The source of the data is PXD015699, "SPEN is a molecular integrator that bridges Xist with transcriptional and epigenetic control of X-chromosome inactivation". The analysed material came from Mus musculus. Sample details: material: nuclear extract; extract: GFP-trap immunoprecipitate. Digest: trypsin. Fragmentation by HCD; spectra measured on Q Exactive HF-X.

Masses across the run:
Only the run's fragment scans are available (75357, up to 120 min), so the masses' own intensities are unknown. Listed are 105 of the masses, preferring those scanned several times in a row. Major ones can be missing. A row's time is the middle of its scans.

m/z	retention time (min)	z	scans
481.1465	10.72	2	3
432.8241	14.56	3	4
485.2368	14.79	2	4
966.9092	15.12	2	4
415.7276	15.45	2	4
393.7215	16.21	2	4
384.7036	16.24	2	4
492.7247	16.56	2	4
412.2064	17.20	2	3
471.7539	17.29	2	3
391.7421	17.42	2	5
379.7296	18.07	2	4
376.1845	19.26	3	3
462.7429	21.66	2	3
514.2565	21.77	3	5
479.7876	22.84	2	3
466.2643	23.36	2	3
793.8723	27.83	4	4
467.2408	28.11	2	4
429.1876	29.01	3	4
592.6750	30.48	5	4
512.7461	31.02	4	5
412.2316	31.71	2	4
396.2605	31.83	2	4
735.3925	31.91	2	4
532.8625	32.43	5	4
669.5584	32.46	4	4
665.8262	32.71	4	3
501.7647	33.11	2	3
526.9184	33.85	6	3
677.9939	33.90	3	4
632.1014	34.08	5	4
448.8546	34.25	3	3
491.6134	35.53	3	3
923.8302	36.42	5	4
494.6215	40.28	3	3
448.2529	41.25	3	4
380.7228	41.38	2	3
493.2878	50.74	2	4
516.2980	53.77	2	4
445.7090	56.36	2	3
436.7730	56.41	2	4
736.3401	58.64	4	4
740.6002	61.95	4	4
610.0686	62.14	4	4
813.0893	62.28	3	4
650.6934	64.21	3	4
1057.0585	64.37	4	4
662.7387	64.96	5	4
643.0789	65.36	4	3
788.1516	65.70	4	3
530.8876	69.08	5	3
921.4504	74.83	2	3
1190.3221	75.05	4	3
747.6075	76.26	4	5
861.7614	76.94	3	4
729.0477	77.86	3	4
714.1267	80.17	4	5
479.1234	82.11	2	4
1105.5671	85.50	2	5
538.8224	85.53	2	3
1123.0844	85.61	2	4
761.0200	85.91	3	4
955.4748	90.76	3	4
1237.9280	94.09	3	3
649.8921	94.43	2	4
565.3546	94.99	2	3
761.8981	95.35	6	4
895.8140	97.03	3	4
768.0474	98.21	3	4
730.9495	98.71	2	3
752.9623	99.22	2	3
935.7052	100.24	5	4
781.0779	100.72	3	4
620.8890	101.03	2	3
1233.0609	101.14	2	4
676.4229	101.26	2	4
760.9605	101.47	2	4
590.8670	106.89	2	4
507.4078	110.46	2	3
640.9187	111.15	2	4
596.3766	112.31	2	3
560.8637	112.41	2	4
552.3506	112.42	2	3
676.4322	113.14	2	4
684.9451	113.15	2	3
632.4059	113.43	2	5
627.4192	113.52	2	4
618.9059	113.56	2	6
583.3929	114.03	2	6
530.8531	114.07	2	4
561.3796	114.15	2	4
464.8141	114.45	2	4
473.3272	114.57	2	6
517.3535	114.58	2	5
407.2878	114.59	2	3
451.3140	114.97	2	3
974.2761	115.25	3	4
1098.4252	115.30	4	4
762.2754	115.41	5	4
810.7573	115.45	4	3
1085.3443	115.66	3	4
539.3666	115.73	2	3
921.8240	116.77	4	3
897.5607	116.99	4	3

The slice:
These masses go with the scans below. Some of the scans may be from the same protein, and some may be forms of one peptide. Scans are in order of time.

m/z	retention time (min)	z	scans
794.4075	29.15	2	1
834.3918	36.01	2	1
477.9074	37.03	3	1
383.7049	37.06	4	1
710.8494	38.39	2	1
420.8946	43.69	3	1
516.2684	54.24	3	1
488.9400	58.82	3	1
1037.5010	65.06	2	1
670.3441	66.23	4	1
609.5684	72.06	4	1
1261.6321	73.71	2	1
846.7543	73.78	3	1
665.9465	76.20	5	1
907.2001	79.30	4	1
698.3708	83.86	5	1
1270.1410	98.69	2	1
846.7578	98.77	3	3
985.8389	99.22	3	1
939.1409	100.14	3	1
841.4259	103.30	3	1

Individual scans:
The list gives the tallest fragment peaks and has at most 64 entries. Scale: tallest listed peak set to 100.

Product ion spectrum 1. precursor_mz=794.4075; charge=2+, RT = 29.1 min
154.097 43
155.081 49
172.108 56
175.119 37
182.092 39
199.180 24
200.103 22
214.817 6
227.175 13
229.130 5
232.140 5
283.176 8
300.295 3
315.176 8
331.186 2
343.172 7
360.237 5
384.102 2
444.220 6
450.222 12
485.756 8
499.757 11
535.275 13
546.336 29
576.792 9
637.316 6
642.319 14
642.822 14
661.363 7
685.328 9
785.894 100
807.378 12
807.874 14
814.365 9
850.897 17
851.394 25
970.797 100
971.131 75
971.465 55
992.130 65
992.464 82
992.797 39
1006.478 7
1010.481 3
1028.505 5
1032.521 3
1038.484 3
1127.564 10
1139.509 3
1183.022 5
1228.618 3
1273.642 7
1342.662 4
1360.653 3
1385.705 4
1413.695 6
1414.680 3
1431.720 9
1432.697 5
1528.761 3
Assignments:
| m/z | ion |
|---|---|
| 175.119 | y1 |
| 229.130 | y2-17 |
| 315.176 | b3 |
| 343.172 | b7^2+ |
| 444.220 | y4-17 |
| 637.316 | y12^2+ |
| 661.363 | y6 |
| 685.328 | b7 |
| 785.894 | parent-17^2+ |
| 814.365 | b8 |
| 1010.481 | b10-18 |
| 1028.505 | b10 |
| 1032.521 | y9 |
| 1127.564 | b11 |
| 1228.618 | b12 |
| 1273.642 | y12 |
| 1342.662 | b13 |
| 1360.653 | y13 |
| 1385.705 | a14 |
| 1413.695 | b14 |
| 1414.680 | y14-17 |
| 1431.720 | y14 |
Candidate sequences:
#1 RASPGSEELTVTNAR (confidence 99%)
Protein: Kinesin-like protein KIFC1 (Kifc1, Q9QWT9)

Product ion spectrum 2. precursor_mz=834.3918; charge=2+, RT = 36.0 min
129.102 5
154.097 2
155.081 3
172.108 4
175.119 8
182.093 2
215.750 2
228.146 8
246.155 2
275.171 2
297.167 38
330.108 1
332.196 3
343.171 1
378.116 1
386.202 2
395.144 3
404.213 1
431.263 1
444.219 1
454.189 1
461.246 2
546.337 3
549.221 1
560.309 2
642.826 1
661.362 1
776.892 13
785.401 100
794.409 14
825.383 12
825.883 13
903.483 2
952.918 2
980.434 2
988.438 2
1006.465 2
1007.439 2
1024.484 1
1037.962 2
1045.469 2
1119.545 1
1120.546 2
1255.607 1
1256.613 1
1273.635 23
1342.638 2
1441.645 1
Compared with scan 1, the neutral mass is about 79.97 Da heavier. The peaks in common include scan 1's y1, y6 and y12. Shifted by that mass: scan 1's b3 to 395.144.
Assignments:
| m/z | ion |
|---|---|
| 155.081 | int. PG |
| 175.119 | y1 |
| 228.146 | b2 |
| 246.155 | y2 |
| 297.167 | b3-98 |
| 343.171 | y3-17 |
| 378.116 | b3-17 |
| 386.202 | int. VTNA |
| 395.144 | b3 |
| 444.219 | y4-17 |
| 461.246 | y4 |
| 549.221 | b5 |
| 560.309 | y5 |
| 661.362 | y6 |
| 785.401 | parent-98^2+ |
| 825.383 | parent-18^2+ |
| 825.883 | parent-17^2+ |
| 903.483 | y8 |
| 1119.545 | y10 |
| 1255.607 | y12-18 |
| 1256.613 | y12-17 |
| 1273.635 | y12 |
| 1342.638 | y13-98 |
Candidate sequences:
#1 RAS(+79.97)PGSEELTVTNAR (confidence 99%)
Protein: Kinesin-like protein KIFC1 (Kifc1, Q9QWT9)

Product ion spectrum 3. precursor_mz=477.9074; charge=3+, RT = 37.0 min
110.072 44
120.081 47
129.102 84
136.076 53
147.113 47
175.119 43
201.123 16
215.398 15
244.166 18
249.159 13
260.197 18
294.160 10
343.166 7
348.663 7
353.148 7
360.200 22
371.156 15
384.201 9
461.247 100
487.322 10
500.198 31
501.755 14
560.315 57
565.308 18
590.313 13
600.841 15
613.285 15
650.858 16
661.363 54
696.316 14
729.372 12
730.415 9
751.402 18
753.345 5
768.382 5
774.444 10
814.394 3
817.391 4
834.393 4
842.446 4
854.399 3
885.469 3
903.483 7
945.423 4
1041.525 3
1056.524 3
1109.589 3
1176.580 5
Relative to scan 2, the neutral mass is about 236.07 Da lighter. Recurring here: scan 2's y1, y4, y5, y6 and y8.
Assignments:
| m/z | ion |
|---|---|
| 175.119 | y1 |
| 360.200 | y3 |
| 371.156 | int. PGSE |
| 461.247 | y4 |
| 500.198 | int. PGSEE |
| 560.315 | y5 |
| 613.285 | int. PGSEEL |
| 661.363 | y6 |
| 753.345 | b8-18 |
| 774.444 | y7 |
| 903.483 | y8 |
| 1176.580 | y11 |
Candidate sequences:
#1 ASPGSEELTVTNAR (confidence 99%)
Protein: Kinesin-like protein KIFC1 (Kifc1, Q9QWT9)

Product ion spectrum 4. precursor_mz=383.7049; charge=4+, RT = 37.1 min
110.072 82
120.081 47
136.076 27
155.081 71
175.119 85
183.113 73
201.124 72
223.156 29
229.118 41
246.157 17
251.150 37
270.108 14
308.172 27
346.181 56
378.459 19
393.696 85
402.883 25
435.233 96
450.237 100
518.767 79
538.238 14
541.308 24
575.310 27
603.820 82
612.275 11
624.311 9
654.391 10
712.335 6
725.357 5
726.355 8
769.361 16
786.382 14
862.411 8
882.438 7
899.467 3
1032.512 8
Assignments:
| m/z | ion |
|---|---|
| 110.072 | imm(H) |
| 155.081 | int. PG |
| 175.119 | y1 |
| 201.124 | a2 |
| 223.156 | int. LH-28 |
| 229.118 | b2 |
| 251.150 | int. LH |
| 270.108 | int. DPG |
| 308.172 | int. GLH |
| 346.181 | y9^3+ |
| 393.696 | y7^2+ |
| 402.883 | y11^3+ |
| 435.233 | y12^3+ |
| 450.237 | y8^2+ |
| 518.767 | y9^2+ |
| 575.310 | y10^2+ |
| 603.820 | y11^2+ |
| 712.335 | y6-17 |
| 769.361 | y7-17 |
| 786.382 | y7 |
| 882.438 | y8-17 |
| 899.467 | y8 |
Candidate sequences:
#1 LDPGLHLGPGERDR (confidence 99%)
Protein: Kinesin-like protein KIFC1 (Kifc1, Q9QWT9)

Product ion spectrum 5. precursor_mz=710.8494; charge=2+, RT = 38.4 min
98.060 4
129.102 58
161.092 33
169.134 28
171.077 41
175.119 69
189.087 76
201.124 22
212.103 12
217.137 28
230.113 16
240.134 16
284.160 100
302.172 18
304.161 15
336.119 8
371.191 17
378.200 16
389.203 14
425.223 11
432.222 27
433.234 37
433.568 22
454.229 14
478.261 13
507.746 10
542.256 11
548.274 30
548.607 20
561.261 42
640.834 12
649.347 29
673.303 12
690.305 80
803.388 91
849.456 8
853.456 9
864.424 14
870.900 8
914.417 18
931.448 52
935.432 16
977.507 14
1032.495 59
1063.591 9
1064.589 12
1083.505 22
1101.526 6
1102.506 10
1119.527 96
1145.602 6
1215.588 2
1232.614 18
Assignments:
| m/z | ion |
|---|---|
| 161.092 | a2 |
| 171.077 | b2-18 |
| 175.119 | y1 |
| 189.087 | b2 |
| 201.124 | int. LS |
| 212.103 | int. TQ-18 |
| 230.113 | int. TQ |
| 284.160 | b3-18 |
| 302.172 | b3 |
| 304.161 | y2 |
| 371.191 | b4-18 |
| 389.203 | b4 |
| 432.222 | y3 |
| 507.746 | y8-18^2+ |
| 561.261 | y4 |
| 690.305 | y5 |
| 803.388 | y6 |
| 914.417 | y7-17 |
| 931.448 | y7 |
| 1032.495 | y8 |
| 1101.526 | y9-18 |
| 1102.506 | y9-17 |
| 1119.527 | y9 |
| 1215.588 | y10-17 |
| 1232.614 | y10 |
Candidate sequences:
#1 STLSTQLEEQER (confidence 99%)
Protein: Kinesin-like protein KIFC1 (Kifc1, Q9QWT9)

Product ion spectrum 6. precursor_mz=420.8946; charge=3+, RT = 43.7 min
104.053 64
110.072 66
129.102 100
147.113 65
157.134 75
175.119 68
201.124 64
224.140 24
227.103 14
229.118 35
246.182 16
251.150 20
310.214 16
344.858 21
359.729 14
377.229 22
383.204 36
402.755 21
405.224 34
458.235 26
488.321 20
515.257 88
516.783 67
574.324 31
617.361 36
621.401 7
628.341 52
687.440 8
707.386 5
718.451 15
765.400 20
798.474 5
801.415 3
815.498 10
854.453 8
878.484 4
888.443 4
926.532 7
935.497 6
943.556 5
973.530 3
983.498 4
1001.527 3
Compared with scan 4, the neutral mass is about 271.13 Da lighter. Shared peaks include scan 4's b2 and y1. Shifted by that mass, divided by the ion's charge: that scan's y7 to 515.257 (y5 here), y8 to 628.341 (y6 here), y9^2+ to 383.204 (y7^2+ here), y12^3+ to 344.858 (y10^3+ here).
Assignments:
| m/z | ion |
|---|---|
| 110.072 | imm(H) |
| 175.119 | y1 |
| 201.124 | a2 |
| 229.118 | b2 |
| 251.150 | int. LH |
| 344.858 | y10^3+ |
| 383.204 | y7^2+ |
| 405.224 | int. PGLH |
| 458.235 | y4 |
| 515.257 | y5 |
| 516.783 | y10^2+ |
| 628.341 | y6 |
| 765.400 | y7 |
| 878.484 | y8 |
| 935.497 | y9 |
Candidate sequences:
#1 LDPGLHLGPGER (confidence 99%)
Protein: Kinesin-like protein KIFC1 (Kifc1, Q9QWT9)

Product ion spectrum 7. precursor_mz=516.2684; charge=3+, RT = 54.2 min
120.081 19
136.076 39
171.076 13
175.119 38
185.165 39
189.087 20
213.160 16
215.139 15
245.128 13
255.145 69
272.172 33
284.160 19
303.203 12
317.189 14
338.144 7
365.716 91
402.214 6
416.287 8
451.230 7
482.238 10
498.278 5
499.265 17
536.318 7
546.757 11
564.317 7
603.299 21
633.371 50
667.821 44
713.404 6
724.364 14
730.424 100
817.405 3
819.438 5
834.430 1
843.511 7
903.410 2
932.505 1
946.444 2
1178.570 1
Assignments:
| m/z | ion |
|---|---|
| 175.119 | y1 |
| 185.165 | a2 |
| 213.160 | b2 |
| 482.238 | y8^2+ |
| 546.757 | y9^2+ |
| 603.299 | y10^2+ |
| 667.821 | y11^2+ |
| 713.404 | y6-18 |
| 724.364 | y12^2+ |
| 817.405 | y7-17 |
| 834.430 | y7 |
| 946.444 | y8-17 |
Candidate sequences:
#1 VLELEECLGTRER (confidence 99%)
Protein: Kinesin-like protein KIFC1 (Kifc1, Q9QWT9)
Probable co-eluting peptide: TSLPPTFIR, 2+, precursor 516.30. Ions: b2 189.087, y4 536.318, y5 633.371, y6 730.424, y7 843.511

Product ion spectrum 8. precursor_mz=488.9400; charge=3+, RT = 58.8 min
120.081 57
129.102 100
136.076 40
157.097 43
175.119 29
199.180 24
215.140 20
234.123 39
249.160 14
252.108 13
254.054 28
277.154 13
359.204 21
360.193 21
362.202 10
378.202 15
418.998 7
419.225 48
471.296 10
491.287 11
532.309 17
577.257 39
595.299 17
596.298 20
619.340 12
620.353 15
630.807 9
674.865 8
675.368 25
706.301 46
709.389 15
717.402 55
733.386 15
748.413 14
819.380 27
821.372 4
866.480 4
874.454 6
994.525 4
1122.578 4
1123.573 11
Assignments:
| m/z | ion |
|---|---|
| 129.102 | y1-18 |
| 136.076 | imm(Y) |
| 215.140 | b2 |
| 360.193 | b3-18 |
| 362.202 | y4 |
| 378.202 | b3 |
| 419.225 | y5 |
| 491.287 | b4 |
| 532.309 | y6 |
| 619.340 | y7 |
| 733.386 | y8 |
Candidate sequences:
#1 LTYLLQNSLGGSAK (confidence 99%)
Protein: Kinesin-like protein KIFC1 (Kifc1, Q9QWT9)

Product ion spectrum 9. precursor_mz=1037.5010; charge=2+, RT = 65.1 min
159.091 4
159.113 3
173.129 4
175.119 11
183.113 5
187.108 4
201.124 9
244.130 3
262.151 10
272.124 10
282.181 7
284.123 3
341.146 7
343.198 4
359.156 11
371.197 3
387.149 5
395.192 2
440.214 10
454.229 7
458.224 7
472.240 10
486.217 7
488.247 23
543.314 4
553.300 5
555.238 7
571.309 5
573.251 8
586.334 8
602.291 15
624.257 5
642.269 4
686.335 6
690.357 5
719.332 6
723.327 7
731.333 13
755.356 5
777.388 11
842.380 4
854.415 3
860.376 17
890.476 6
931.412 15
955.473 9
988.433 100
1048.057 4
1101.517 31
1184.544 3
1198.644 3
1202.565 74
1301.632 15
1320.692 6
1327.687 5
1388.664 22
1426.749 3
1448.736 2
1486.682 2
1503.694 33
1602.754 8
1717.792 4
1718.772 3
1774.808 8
Assignments:
| m/z | ion |
|---|---|
| 159.113 | int. SV-28 |
| 173.129 | a2 |
| 175.119 | y1 |
| 183.113 | b2-18 |
| 187.108 | int. SV |
| 201.124 | b2 |
| 244.130 | int. SVG |
| 262.151 | y2 |
| 272.124 | int. VGD |
| 282.181 | b3-18 |
| 341.146 | int. ENP |
| 343.198 | int. TIGA |
| 359.156 | int. SVGD |
| 387.149 | int. GDVD |
| 454.229 | b5-18 |
| 472.240 | b5 |
| 488.247 | y4 |
| 543.314 | a6 |
| 553.300 | b6-18 |
| 571.309 | b6 |
| 602.291 | y5 |
| 686.335 | b7 |
| 731.333 | y6 |
| 755.356 | b8-18 |
| 860.376 | y7 |
| 931.412 | y8 |
| 955.473 | b10-18 |
| 988.433 | y9 |
| 1101.517 | y10 |
| 1184.544 | y11-18 |
| 1202.565 | y11 |
| 1301.632 | y12 |
| 1388.664 | y13 |
| 1503.694 | y14 |
| 1602.754 | y15 |
| 1717.792 | y16 |
| 1774.808 | y17 |
Candidate sequences:
#1 ISVGDVDSVTIGAEENPESR (confidence 99%)
Protein: MKIAA1993 protein (Zbtb34, Q69Z45)

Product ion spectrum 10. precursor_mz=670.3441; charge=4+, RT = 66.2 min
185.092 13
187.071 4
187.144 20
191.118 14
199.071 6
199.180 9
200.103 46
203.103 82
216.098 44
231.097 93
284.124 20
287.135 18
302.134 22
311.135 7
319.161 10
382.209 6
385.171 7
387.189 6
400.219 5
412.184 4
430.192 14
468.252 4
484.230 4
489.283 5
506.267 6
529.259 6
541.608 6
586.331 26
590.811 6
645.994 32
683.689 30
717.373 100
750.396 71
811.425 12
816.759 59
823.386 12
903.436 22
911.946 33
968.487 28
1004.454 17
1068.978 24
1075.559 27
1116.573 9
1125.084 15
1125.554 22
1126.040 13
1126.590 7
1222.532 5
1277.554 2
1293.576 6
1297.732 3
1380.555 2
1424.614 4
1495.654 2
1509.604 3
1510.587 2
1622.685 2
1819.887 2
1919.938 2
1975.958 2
Assignments:
| m/z | ion |
|---|---|
| 200.103 | int. AQ |
| 203.103 | a2 |
| 231.097 | b2 |
| 284.124 | b3-18 |
| 302.134 | b3 |
| 400.219 | int. AQVT |
| 412.184 | b4-18 |
| 430.192 | b4 |
| 529.259 | b5 |
| 541.608 | y13^3+ |
| 645.994 | y16^3+ |
| 683.689 | y17^3+ |
| 717.373 | y18^3+ |
| 750.396 | y19^3+ |
| 816.759 | y21^3+ |
| 903.436 | y15-17^2+ |
| 911.946 | y15^2+ |
| 968.487 | y16^2+ |
| 1075.559 | y18^2+ |
| 1116.573 | y19-17^2+ |
| 1125.084 | y19^2+ |
Candidate sequences:
#1 TEAQVTLLAEQGDRLYGLEMERR (confidence 90%)
Protein: Kinesin-like protein KIFC1 (Kifc1, Q9QWT9)

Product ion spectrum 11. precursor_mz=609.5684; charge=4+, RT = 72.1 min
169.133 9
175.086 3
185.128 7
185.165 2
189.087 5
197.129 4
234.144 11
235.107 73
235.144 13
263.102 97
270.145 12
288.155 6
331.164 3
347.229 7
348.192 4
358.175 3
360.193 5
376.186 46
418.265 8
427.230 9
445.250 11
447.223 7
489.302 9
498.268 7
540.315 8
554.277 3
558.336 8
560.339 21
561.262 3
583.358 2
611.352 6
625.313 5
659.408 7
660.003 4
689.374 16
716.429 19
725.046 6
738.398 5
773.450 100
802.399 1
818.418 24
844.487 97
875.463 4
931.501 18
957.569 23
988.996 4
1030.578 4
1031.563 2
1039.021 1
Assignments:
| m/z | ion |
|---|---|
| 235.144 | a2 |
| 360.193 | b3 |
| 554.277 | y4 |
| 625.313 | y5 |
| 725.046 | y19^3+ |
| 738.398 | y6 |
| 875.463 | y7 |
| 988.996 | y17^2+ |
Candidate sequences:
#1 YVPVSCEKEVEALLHLAHQNR (confidence 90%)
Protein: Kinesin-like protein KIFC1 (Kifc1, Q9QWT9)
Probable co-eluting peptide: DFLAGGVAAAISK, 2+, precursor 610.34. Ions: y2 234.144, b2 263.102, y3 347.229, b3 376.186, y4 418.265, b4 447.223, y5 489.302, y6 560.339, b6 561.262, y7 659.408, y8 716.429, y9 773.450, y10 844.487, y11 957.569

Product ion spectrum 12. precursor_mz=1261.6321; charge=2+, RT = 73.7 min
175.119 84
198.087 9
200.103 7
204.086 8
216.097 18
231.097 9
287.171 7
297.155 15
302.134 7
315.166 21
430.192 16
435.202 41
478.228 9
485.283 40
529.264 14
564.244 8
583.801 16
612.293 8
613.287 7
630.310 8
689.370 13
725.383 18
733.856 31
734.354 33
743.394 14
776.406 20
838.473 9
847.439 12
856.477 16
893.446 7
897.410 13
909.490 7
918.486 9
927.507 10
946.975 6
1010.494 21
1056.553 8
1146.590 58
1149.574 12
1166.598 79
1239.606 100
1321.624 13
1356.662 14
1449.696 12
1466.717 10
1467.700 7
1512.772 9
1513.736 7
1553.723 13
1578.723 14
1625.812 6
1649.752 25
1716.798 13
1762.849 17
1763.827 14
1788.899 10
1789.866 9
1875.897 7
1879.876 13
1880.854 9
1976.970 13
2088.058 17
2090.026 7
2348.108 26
Compared with scan 10, this peptide measures about 156.10 Da lighter. Recurring here: that scan's b2, b3, b4 and b5.
Assignments:
| m/z | ion |
|---|---|
| 175.119 | y1 |
| 200.103 | int. AQ |
| 231.097 | b2 |
| 302.134 | b3 |
| 430.192 | b4 |
| 435.202 | y3 |
| 529.264 | b5 |
| 564.244 | y4 |
| 612.293 | b6-18 |
| 613.287 | b6-17 |
| 630.310 | b6 |
| 725.383 | b7-18 |
| 733.856 | y12^2+ |
| 734.354 | y6 |
| 743.394 | b7 |
| 838.473 | b8-18 |
| 856.477 | b8 |
| 897.410 | y7 |
| 909.490 | b9-18 |
| 927.507 | b9 |
| 946.975 | y16^2+ |
| 1010.494 | y8 |
| 1056.553 | b10 |
| 1146.590 | y20^2+ |
| 1149.574 | y9-17 |
| 1166.598 | y9 |
| 1321.624 | y11-17 |
| 1356.662 | b13 |
| 1449.696 | y12-17 |
| 1466.717 | y12 |
| 1512.772 | b14 |
| 1578.723 | y13-17 |
| 1649.752 | y14-17 |
| 1762.849 | y15-17 |
| 1788.899 | b16 |
| 1875.897 | y16-17 |
| 1976.970 | y17-17 |
| 2088.058 | b19 |
| 2348.108 | b21 |
Candidate sequences:
#1 TEAQVTLLAEQGDRLYGLEMER (confidence 99%)
Protein: Kinesin-like protein KIFC1 (Kifc1, Q9QWT9)

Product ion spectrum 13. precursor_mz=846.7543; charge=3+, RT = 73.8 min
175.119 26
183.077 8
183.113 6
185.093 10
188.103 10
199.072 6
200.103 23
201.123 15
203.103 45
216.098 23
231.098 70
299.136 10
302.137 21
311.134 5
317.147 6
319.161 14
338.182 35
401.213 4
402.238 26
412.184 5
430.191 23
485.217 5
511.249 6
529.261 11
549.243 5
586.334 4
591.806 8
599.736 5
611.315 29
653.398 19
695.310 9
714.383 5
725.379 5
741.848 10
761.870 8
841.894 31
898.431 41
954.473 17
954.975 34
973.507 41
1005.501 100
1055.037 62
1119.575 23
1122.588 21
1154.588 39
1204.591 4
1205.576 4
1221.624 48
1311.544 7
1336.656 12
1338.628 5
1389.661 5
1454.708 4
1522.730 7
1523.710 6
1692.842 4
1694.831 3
Relative to scan 12, this peptide measures about 15.99 Da heavier. Shared peaks include scan 12's b2, b3, b4, b5 and y1. Moved by the same mass, divided by the ion's charge: scan 12's y12^2+ to 741.848, y16^2+ to 954.975, y20^2+ to 1154.588.
Assignments:
| m/z | ion |
|---|---|
| 175.119 | y1 |
| 183.113 | int. VT-18 |
| 200.103 | int. AQ |
| 201.123 | int. VT |
| 203.103 | a2 |
| 231.098 | b2 |
| 302.137 | b3 |
| 412.184 | b4-18 |
| 430.191 | b4 |
| 511.249 | b5-18 |
| 529.261 | b5 |
| 591.806 | y9^2+ |
| 725.379 | b7-18 |
| 741.848 | y12^2+ |
| 841.894 | y14^2+ |
| 898.431 | y15^2+ |
| 954.975 | y16^2+ |
| 973.507 | y17-64^2+ |
| 1005.501 | y17^2+ |
| 1055.037 | y18^2+ |
| 1122.588 | y20-64^2+ |
| 1154.588 | y20^2+ |
Candidate sequences:
#1 TEAQVTLLAEQGDRLYGLEM(+15.99)ER (confidence 90%)
Protein: Kinesin-like protein KIFC1 (Kifc1, Q9QWT9)
Probable co-eluting peptide: NTTWEDVGLWDPSLTKNQDYR, 3+, precursor 846.73. Ions: b2 216.098, b3 317.147, y2 338.182, y5 695.310, y10 1221.624, y11 1336.656, y12 1522.730, y14 1692.842

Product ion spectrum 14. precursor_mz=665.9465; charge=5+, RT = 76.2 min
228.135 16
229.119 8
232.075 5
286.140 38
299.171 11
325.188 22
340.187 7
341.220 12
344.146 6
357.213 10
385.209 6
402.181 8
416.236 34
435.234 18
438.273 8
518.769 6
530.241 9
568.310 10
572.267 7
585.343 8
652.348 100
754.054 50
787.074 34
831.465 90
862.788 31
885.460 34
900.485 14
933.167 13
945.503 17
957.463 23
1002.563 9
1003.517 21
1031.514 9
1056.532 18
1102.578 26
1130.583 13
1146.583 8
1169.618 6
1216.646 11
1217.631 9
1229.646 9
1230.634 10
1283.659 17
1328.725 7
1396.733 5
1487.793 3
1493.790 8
Assignments:
| m/z | ion |
|---|---|
| 232.075 | int. CGA |
| 299.171 | b3 |
| 325.188 | int. PLN |
| 341.220 | int. LNL |
| 402.181 | b4 |
| 435.234 | y12^3+ |
| 438.273 | int. PLNL |
| 518.769 | y9^2+ |
| 530.241 | b6 |
| 652.348 | y12^2+ |
| 754.054 | y21^3+ |
| 787.074 | y22^3+ |
| 862.788 | y24^3+ |
| 900.485 | y25^3+ |
| 945.503 | b19-18^2+ |
| 1003.517 | b20-17^2+ |
| 1130.583 | y21^2+ |
Candidate sequences:
#1 GLQCGAPLNLVDLAGSERLDPGLHLGPGERDR (confidence 90%)
Protein: Kinesin-like protein KIFC1 (Kifc1, Q9QWT9)

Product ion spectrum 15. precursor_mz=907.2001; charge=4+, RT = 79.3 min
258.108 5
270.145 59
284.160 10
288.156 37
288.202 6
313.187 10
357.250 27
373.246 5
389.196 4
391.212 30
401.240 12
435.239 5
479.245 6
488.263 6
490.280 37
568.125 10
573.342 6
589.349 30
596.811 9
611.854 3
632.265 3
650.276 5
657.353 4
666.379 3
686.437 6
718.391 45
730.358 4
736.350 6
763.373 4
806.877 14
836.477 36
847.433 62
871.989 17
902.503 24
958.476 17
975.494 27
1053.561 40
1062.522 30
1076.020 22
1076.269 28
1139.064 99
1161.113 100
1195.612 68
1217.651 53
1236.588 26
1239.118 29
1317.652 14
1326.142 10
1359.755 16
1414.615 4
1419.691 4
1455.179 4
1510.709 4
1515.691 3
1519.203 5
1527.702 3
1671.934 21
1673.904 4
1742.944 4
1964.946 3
Assignments:
| m/z | ion |
|---|---|
| 258.108 | int. EQ |
| 270.145 | int. LSS-18 |
| 284.160 | b3-18 |
| 288.156 | int. LSS |
| 288.202 | y2 |
| 391.212 | y3 |
| 479.245 | y8-18^2+ |
| 490.280 | y4 |
| 589.349 | y5 |
| 718.391 | y6 |
| 847.433 | y7 |
| 958.476 | y8-17 |
| 975.494 | y8 |
| 1062.522 | y9 |
| 1139.064 | b20^2+ |
| 1195.612 | b21^2+ |
| 1236.588 | y11 |
| 1239.118 | b22^2+ |
| 1326.142 | b24^2+ |
| 1510.709 | b27-17^2+ |
Candidate sequences:
#1 STLSTQLEEQERRFQATEAALSSSQEEVVCLR (confidence 90%)
Protein: Kinesin-like protein KIFC1 (Kifc1, Q9QWT9)

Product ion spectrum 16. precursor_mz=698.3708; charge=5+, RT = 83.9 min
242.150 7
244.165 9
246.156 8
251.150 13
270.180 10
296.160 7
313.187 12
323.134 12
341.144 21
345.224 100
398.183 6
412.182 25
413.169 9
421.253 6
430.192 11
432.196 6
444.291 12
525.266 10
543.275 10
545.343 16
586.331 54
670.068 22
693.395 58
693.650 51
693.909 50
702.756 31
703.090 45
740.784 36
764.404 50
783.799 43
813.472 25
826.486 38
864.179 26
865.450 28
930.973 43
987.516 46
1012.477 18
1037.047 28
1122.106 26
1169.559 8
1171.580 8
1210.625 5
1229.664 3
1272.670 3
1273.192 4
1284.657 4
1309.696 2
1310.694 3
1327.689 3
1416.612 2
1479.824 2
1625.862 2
Assignments:
| m/z | ion |
|---|---|
| 270.180 | int. GLV |
| 313.187 | int. QAI |
| 341.144 | b3-18 |
| 412.182 | b4-18 |
| 413.169 | b4-17 |
| 430.192 | b4 |
| 525.266 | b5-18 |
| 543.275 | b5 |
| 764.404 | y6 |
| 865.450 | y15^2+ |
| 930.973 | y16^2+ |
| 987.516 | y17^2+ |
| 1037.047 | y18^2+ |
| 1122.106 | y20^2+ |
| 1272.670 | y23^2+ |
Candidate sequences:
#1 ETQAINSSLSTLGLVIMALSNKESHVPYRNSK (confidence 90%)
Protein: Kinesin-like protein KIFC1 (Kifc1, Q9QWT9)

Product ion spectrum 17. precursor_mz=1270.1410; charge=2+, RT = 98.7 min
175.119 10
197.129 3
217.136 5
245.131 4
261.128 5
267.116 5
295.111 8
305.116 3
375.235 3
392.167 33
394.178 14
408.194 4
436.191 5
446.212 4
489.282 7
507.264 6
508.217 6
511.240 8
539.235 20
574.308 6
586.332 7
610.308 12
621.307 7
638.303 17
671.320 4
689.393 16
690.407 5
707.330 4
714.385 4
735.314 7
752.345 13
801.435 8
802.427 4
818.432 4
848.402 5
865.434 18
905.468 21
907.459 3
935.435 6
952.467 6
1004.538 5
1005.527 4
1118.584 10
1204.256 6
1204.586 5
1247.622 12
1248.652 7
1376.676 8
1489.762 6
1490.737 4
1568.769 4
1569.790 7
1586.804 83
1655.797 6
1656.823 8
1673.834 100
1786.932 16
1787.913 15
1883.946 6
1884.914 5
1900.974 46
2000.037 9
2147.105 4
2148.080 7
Assignments:
| m/z | ion |
|---|---|
| 175.119 | y1 |
| 197.129 | b2-64 |
| 217.136 | int. LM-28 |
| 245.131 | int. LM |
| 261.128 | b2 |
| 375.235 | y3 |
| 392.167 | b3 |
| 489.282 | y4 |
| 511.240 | a4 |
| 539.235 | b4 |
| 574.308 | b5-64 |
| 610.308 | a5 |
| 638.303 | b5 |
| 689.393 | y6 |
| 735.314 | b6-17 |
| 752.345 | b6 |
| 801.435 | b7-64 |
| 818.432 | y7 |
| 848.402 | b7-17 |
| 865.434 | b7 |
| 905.468 | y8 |
| 935.435 | b8-17 |
| 952.467 | b8 |
| 1004.538 | y9 |
| 1118.584 | y10 |
| 1247.622 | y11 |
| 1376.676 | y12 |
| 1489.762 | y13 |
| 1568.769 | y14-18 |
| 1569.790 | y14-17 |
| 1586.804 | y14 |
| 1656.823 | y15-17 |
| 1673.834 | y15 |
| 1786.932 | y16 |
| 1883.946 | y17-17 |
| 1900.974 | y17 |
| 2000.037 | y18 |
| 2147.105 | y19 |
Candidate sequences:
#1 M(+15.99)LMFVNISPLEENVSESLNSLR selected as M+1 (confidence 55%)
#2 MLM(+15.99)FVNISPLEENVSESLNSLR selected as M+1 (confidence 30%)
Localization is not certain.
Protein: Kinesin-like protein KIFC1 (Kifc1, Q9QWT9)

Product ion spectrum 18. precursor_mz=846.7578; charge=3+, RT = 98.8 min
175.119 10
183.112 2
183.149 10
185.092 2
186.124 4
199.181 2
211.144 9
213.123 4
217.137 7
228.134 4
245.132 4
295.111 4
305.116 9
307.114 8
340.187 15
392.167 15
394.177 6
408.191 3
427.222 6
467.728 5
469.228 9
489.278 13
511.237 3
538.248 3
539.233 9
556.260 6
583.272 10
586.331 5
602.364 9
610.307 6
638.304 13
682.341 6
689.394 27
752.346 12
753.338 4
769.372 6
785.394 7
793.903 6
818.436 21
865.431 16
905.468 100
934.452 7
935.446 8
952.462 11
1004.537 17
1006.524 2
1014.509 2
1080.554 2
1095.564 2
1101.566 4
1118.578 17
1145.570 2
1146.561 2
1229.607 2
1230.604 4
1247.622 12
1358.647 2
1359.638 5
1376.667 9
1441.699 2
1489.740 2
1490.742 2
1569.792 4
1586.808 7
Assignments:
| m/z | ion |
|---|---|
| 175.119 | y1 |
| 183.149 | int. PL-28 |
| 185.092 | int. SP |
| 211.144 | int. PL |
| 217.137 | a2 |
| 228.134 | int. NI |
| 245.132 | b2 |
| 295.111 | int. M(+15.99)F |
| 340.187 | int. PLE |
| 392.167 | b3 |
| 394.177 | int. M(+15.99)FV |
| 469.228 | int. PLEE |
| 489.278 | y4 |
| 511.237 | a4 |
| 539.233 | b4 |
| 583.272 | int. PLEEN |
| 602.364 | y5 |
| 610.307 | a5 |
| 638.304 | b5 |
| 682.341 | int. PLEENV |
| 689.394 | y6 |
| 752.346 | b6 |
| 785.394 | y14-17^2+ |
| 793.903 | y14^2+ |
| 818.436 | y7 |
| 865.431 | b7 |
| 905.468 | y8 |
| 934.452 | b8-18 |
| 952.462 | b8 |
| 1004.537 | y9 |
| 1118.578 | y10 |
| 1145.570 | b10-17 |
| 1229.607 | y11-18 |
| 1230.604 | y11-17 |
| 1247.622 | y11 |
| 1358.647 | y12-18 |
| 1359.638 | y12-17 |
| 1376.667 | y12 |
| 1489.740 | y13 |
| 1490.742 | y13 13C |
| 1569.792 | b14-64 |
| 1586.808 | y14 |
Candidate sequences:
#1 MLM(+15.99)FVNISPLEENVSESLNSLR (confidence 95%)
Protein: Kinesin-like protein KIFC1 (Kifc1, Q9QWT9)

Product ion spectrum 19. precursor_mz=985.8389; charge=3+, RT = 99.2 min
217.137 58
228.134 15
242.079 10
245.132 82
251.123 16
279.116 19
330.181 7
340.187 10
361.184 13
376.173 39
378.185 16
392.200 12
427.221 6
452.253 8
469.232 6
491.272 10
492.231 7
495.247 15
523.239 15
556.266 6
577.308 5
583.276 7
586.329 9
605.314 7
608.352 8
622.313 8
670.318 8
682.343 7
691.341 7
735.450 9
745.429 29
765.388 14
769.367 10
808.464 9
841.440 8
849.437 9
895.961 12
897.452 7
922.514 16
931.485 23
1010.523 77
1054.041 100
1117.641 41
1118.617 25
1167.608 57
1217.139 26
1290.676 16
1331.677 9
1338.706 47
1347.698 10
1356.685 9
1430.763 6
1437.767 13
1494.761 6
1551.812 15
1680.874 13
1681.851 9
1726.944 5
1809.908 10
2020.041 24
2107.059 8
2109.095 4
Assignments:
| m/z | ion |
|---|---|
| 217.137 | a2 |
| 228.134 | int. NI |
| 245.132 | b2 |
| 251.123 | int. MF-28 |
| 279.116 | int. MF |
| 340.187 | int. PLE |
| 376.173 | b3 |
| 378.185 | int. MFV |
| 392.200 | int. LMF |
| 427.221 | int. SPLE |
| 452.253 | y4 |
| 469.232 | int. PLEE |
| 491.272 | int. LMFV |
| 492.231 | int. MFVN |
| 495.247 | a4 |
| 523.239 | b4 |
| 583.276 | int. PLEEN |
| 608.352 | y5 |
| 622.313 | b5 |
| 682.343 | int. PLEENV |
| 808.464 | y7 |
| 849.437 | b7 |
| 922.514 | y8 |
| 1010.523 | y18^2+ |
| 1054.041 | y19^2+ |
| 1167.608 | y21^2+ |
| 1217.139 | y22^2+ |
| 1290.676 | y23^2+ |
| 1338.706 | y12 |
| 1347.698 | y24-17^2+ |
| 1437.767 | y13 |
| 1551.812 | y14 |
| 1680.874 | y15 |
| 1809.908 | y16 |
| 2020.041 | y18 |
| 2107.059 | y19 |
Candidate sequences:
#1 MLMFVNISPLEENVSESLNSLRFASK (confidence 99%)
Protein: Kinesin-like protein KIFC1 (Kifc1, Q9QWT9)

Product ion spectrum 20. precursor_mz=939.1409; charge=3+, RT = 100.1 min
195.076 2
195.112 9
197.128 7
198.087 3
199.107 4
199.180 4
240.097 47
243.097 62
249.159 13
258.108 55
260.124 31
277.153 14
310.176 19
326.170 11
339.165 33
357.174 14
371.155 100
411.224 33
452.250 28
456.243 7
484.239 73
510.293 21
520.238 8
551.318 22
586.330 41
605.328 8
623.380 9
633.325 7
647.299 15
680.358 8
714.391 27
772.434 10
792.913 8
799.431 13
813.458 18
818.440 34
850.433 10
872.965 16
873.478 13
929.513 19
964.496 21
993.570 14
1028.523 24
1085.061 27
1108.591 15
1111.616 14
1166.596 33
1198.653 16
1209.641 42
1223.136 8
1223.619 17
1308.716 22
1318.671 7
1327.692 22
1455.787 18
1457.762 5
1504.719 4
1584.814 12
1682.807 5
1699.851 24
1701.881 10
Assignments:
| m/z | ion |
|---|---|
| 240.097 | int. EQ-18 |
| 243.097 | b2 |
| 249.159 | int. LY-28 |
| 258.108 | int. EQ |
| 277.153 | int. LY |
| 310.176 | y2 |
| 339.165 | int. LEN-18 |
| 357.174 | int. LEN |
| 371.155 | b3 |
| 411.224 | y3 |
| 456.243 | a4 |
| 484.239 | b4 |
| 510.293 | y4 |
| 520.238 | int. YLEN |
| 605.328 | y10^2+ |
| 623.380 | y5 |
| 647.299 | b5 |
| 792.913 | y13^2+ |
| 850.433 | y14^2+ |
| 993.570 | y8 |
| 1028.523 | y17^2+ |
| 1085.061 | y18^2+ |
| 1108.591 | y9 |
| 1166.596 | y19^2+ |
| 1209.641 | y10 |
| 1223.136 | y20^2+ |
| 1308.716 | y11 |
| 1455.787 | y12 |
| 1584.814 | y13 |
| 1682.807 | y14-17 |
| 1699.851 | y14 |
Candidate sequences:
#1 (+42.01)-AEQLYLENIDEFVTDQNKIVTYK (confidence 99%)
Protein: DNA polymerase delta subunit 3 (Pold3, Q9EQ28)

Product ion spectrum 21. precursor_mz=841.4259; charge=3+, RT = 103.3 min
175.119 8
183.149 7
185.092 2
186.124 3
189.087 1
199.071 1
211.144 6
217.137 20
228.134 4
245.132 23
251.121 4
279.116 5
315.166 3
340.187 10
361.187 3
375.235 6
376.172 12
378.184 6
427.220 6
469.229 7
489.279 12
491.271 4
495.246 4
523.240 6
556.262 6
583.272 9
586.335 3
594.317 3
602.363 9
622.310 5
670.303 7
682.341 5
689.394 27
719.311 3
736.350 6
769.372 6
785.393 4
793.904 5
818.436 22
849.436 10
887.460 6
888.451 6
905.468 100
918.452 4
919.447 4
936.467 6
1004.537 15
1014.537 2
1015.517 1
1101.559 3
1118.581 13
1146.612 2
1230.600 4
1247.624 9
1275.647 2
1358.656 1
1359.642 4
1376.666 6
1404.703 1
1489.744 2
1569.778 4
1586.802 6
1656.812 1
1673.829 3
Compared with scan 18, the neutral mass is about 16.00 Da lighter. The peaks in common include scan 18's y8, y9, y10, y11, y12, y13, y14 and y14^2+. Moved by the same mass: that scan's b3 to 376.172, b4 to 523.240, b5 to 622.310, b6 to 736.350, b7 to 849.436.
Assignments:
| m/z | ion |
|---|---|
| 175.119 | y1 |
| 183.149 | int. PL-28 |
| 185.092 | int. SP |
| 211.144 | int. PL |
| 217.137 | a2 |
| 228.134 | int. NI |
| 245.132 | b2 |
| 251.121 | int. MF-28 |
| 279.116 | int. MF |
| 315.166 | int. NIS |
| 340.187 | int. PLE |
| 361.187 | int. FVN |
| 375.235 | y3 |
| 376.172 | b3 |
| 378.184 | int. MFV |
| 427.220 | int. SPLE |
| 469.229 | int. PLEE |
| 489.279 | y4 |
| 491.271 | int. LMFV |
| 495.246 | a4 |
| 523.240 | b4 |
| 583.272 | int. PLEEN |
| 594.317 | a5 |
| 602.363 | y5 |
| 622.310 | b5 |
| 682.341 | int. PLEENV |
| 689.394 | y6 |
| 736.350 | b6 |
| 785.393 | y14-17^2+ |
| 793.904 | y14^2+ |
| 818.436 | y7 |
| 849.436 | b7 |
| 887.460 | y8-18 |
| 905.468 | y8 |
| 918.452 | b8-18 |
| 919.447 | b8-17 |
| 936.467 | b8 |
| 1004.537 | y9 |
| 1015.517 | b9-18 |
| 1101.559 | y10-17 |
| 1118.581 | y10 |
| 1146.612 | b10 |
| 1230.600 | y11-17 |
| 1247.624 | y11 |
| 1275.647 | b11 |
| 1358.656 | y12-18 |
| 1359.642 | y12-17 |
| 1376.666 | y12 |
| 1489.744 | y13 |
| 1569.778 | y14-17 |
| 1586.802 | y14 |
| 1656.812 | y15-17 |
| 1673.829 | y15 |
Candidate sequences:
#1 MLMFVNISPLEENVSESLNSLR (confidence 99%)
Protein: Kinesin-like protein KIFC1 (Kifc1, Q9QWT9)

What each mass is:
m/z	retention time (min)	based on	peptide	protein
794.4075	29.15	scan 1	RASPGSEELTVTNAR	Kifc1
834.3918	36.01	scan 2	RAS(+79.97)PGSEELTVTNAR	Kifc1
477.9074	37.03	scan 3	ASPGSEELTVTNAR	Kifc1
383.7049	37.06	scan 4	LDPGLHLGPGERDR	Kifc1
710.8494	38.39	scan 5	STLSTQLEEQER	Kifc1
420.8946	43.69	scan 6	LDPGLHLGPGER	Kifc1
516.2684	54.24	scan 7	VLELEECLGTRER	Kifc1
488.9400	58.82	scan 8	LTYLLQNSLGGSAK	Kifc1
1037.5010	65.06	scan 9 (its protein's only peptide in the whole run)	ISVGDVDSVTIGAEENPESR	Zbtb34 (rests on one peptide)
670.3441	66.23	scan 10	TEAQVTLLAEQGDRLYGLEMERR	Kifc1
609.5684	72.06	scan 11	YVPVSCEKEVEALLHLAHQNR	Kifc1
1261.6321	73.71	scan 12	TEAQVTLLAEQGDRLYGLEMER	Kifc1
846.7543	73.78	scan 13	TEAQVTLLAEQGDRLYGLEM(+15.99)ER	Kifc1
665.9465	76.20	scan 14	GLQCGAPLNLVDLAGSERLDPGLHLGPGERDR	Kifc1
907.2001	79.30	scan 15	STLSTQLEEQERRFQATEAALSSSQEEVVCLR	Kifc1
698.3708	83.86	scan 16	ETQAINSSLSTLGLVIMALSNKESHVPYRNSK	Kifc1
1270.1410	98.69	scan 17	M(+15.99)LMFVNISPLEENVSESLNSLR selected as M+1 (site uncertain)	Kifc1
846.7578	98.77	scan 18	MLM(+15.99)FVNISPLEENVSESLNSLR	Kifc1
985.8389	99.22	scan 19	MLMFVNISPLEENVSESLNSLRFASK	Kifc1
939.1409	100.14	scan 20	(+42.01)-AEQLYLENIDEFVTDQNKIVTYK	Pold3
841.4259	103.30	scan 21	MLMFVNISPLEENVSESLNSLR	Kifc1

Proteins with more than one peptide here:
- Scans 1, 2, 3, 4, 5, 6, 7, 8, 10, 11, 12, 13, 14, 15, 16, 17, 18, 19 and 21: 15 peptides of Kinesin-like protein KIFC1 (Kifc1, Q9QWT9). These scans cover residues 214-226, 243-274, 277-299, 490-525, 555-586 and 589-660 of its 674 residues.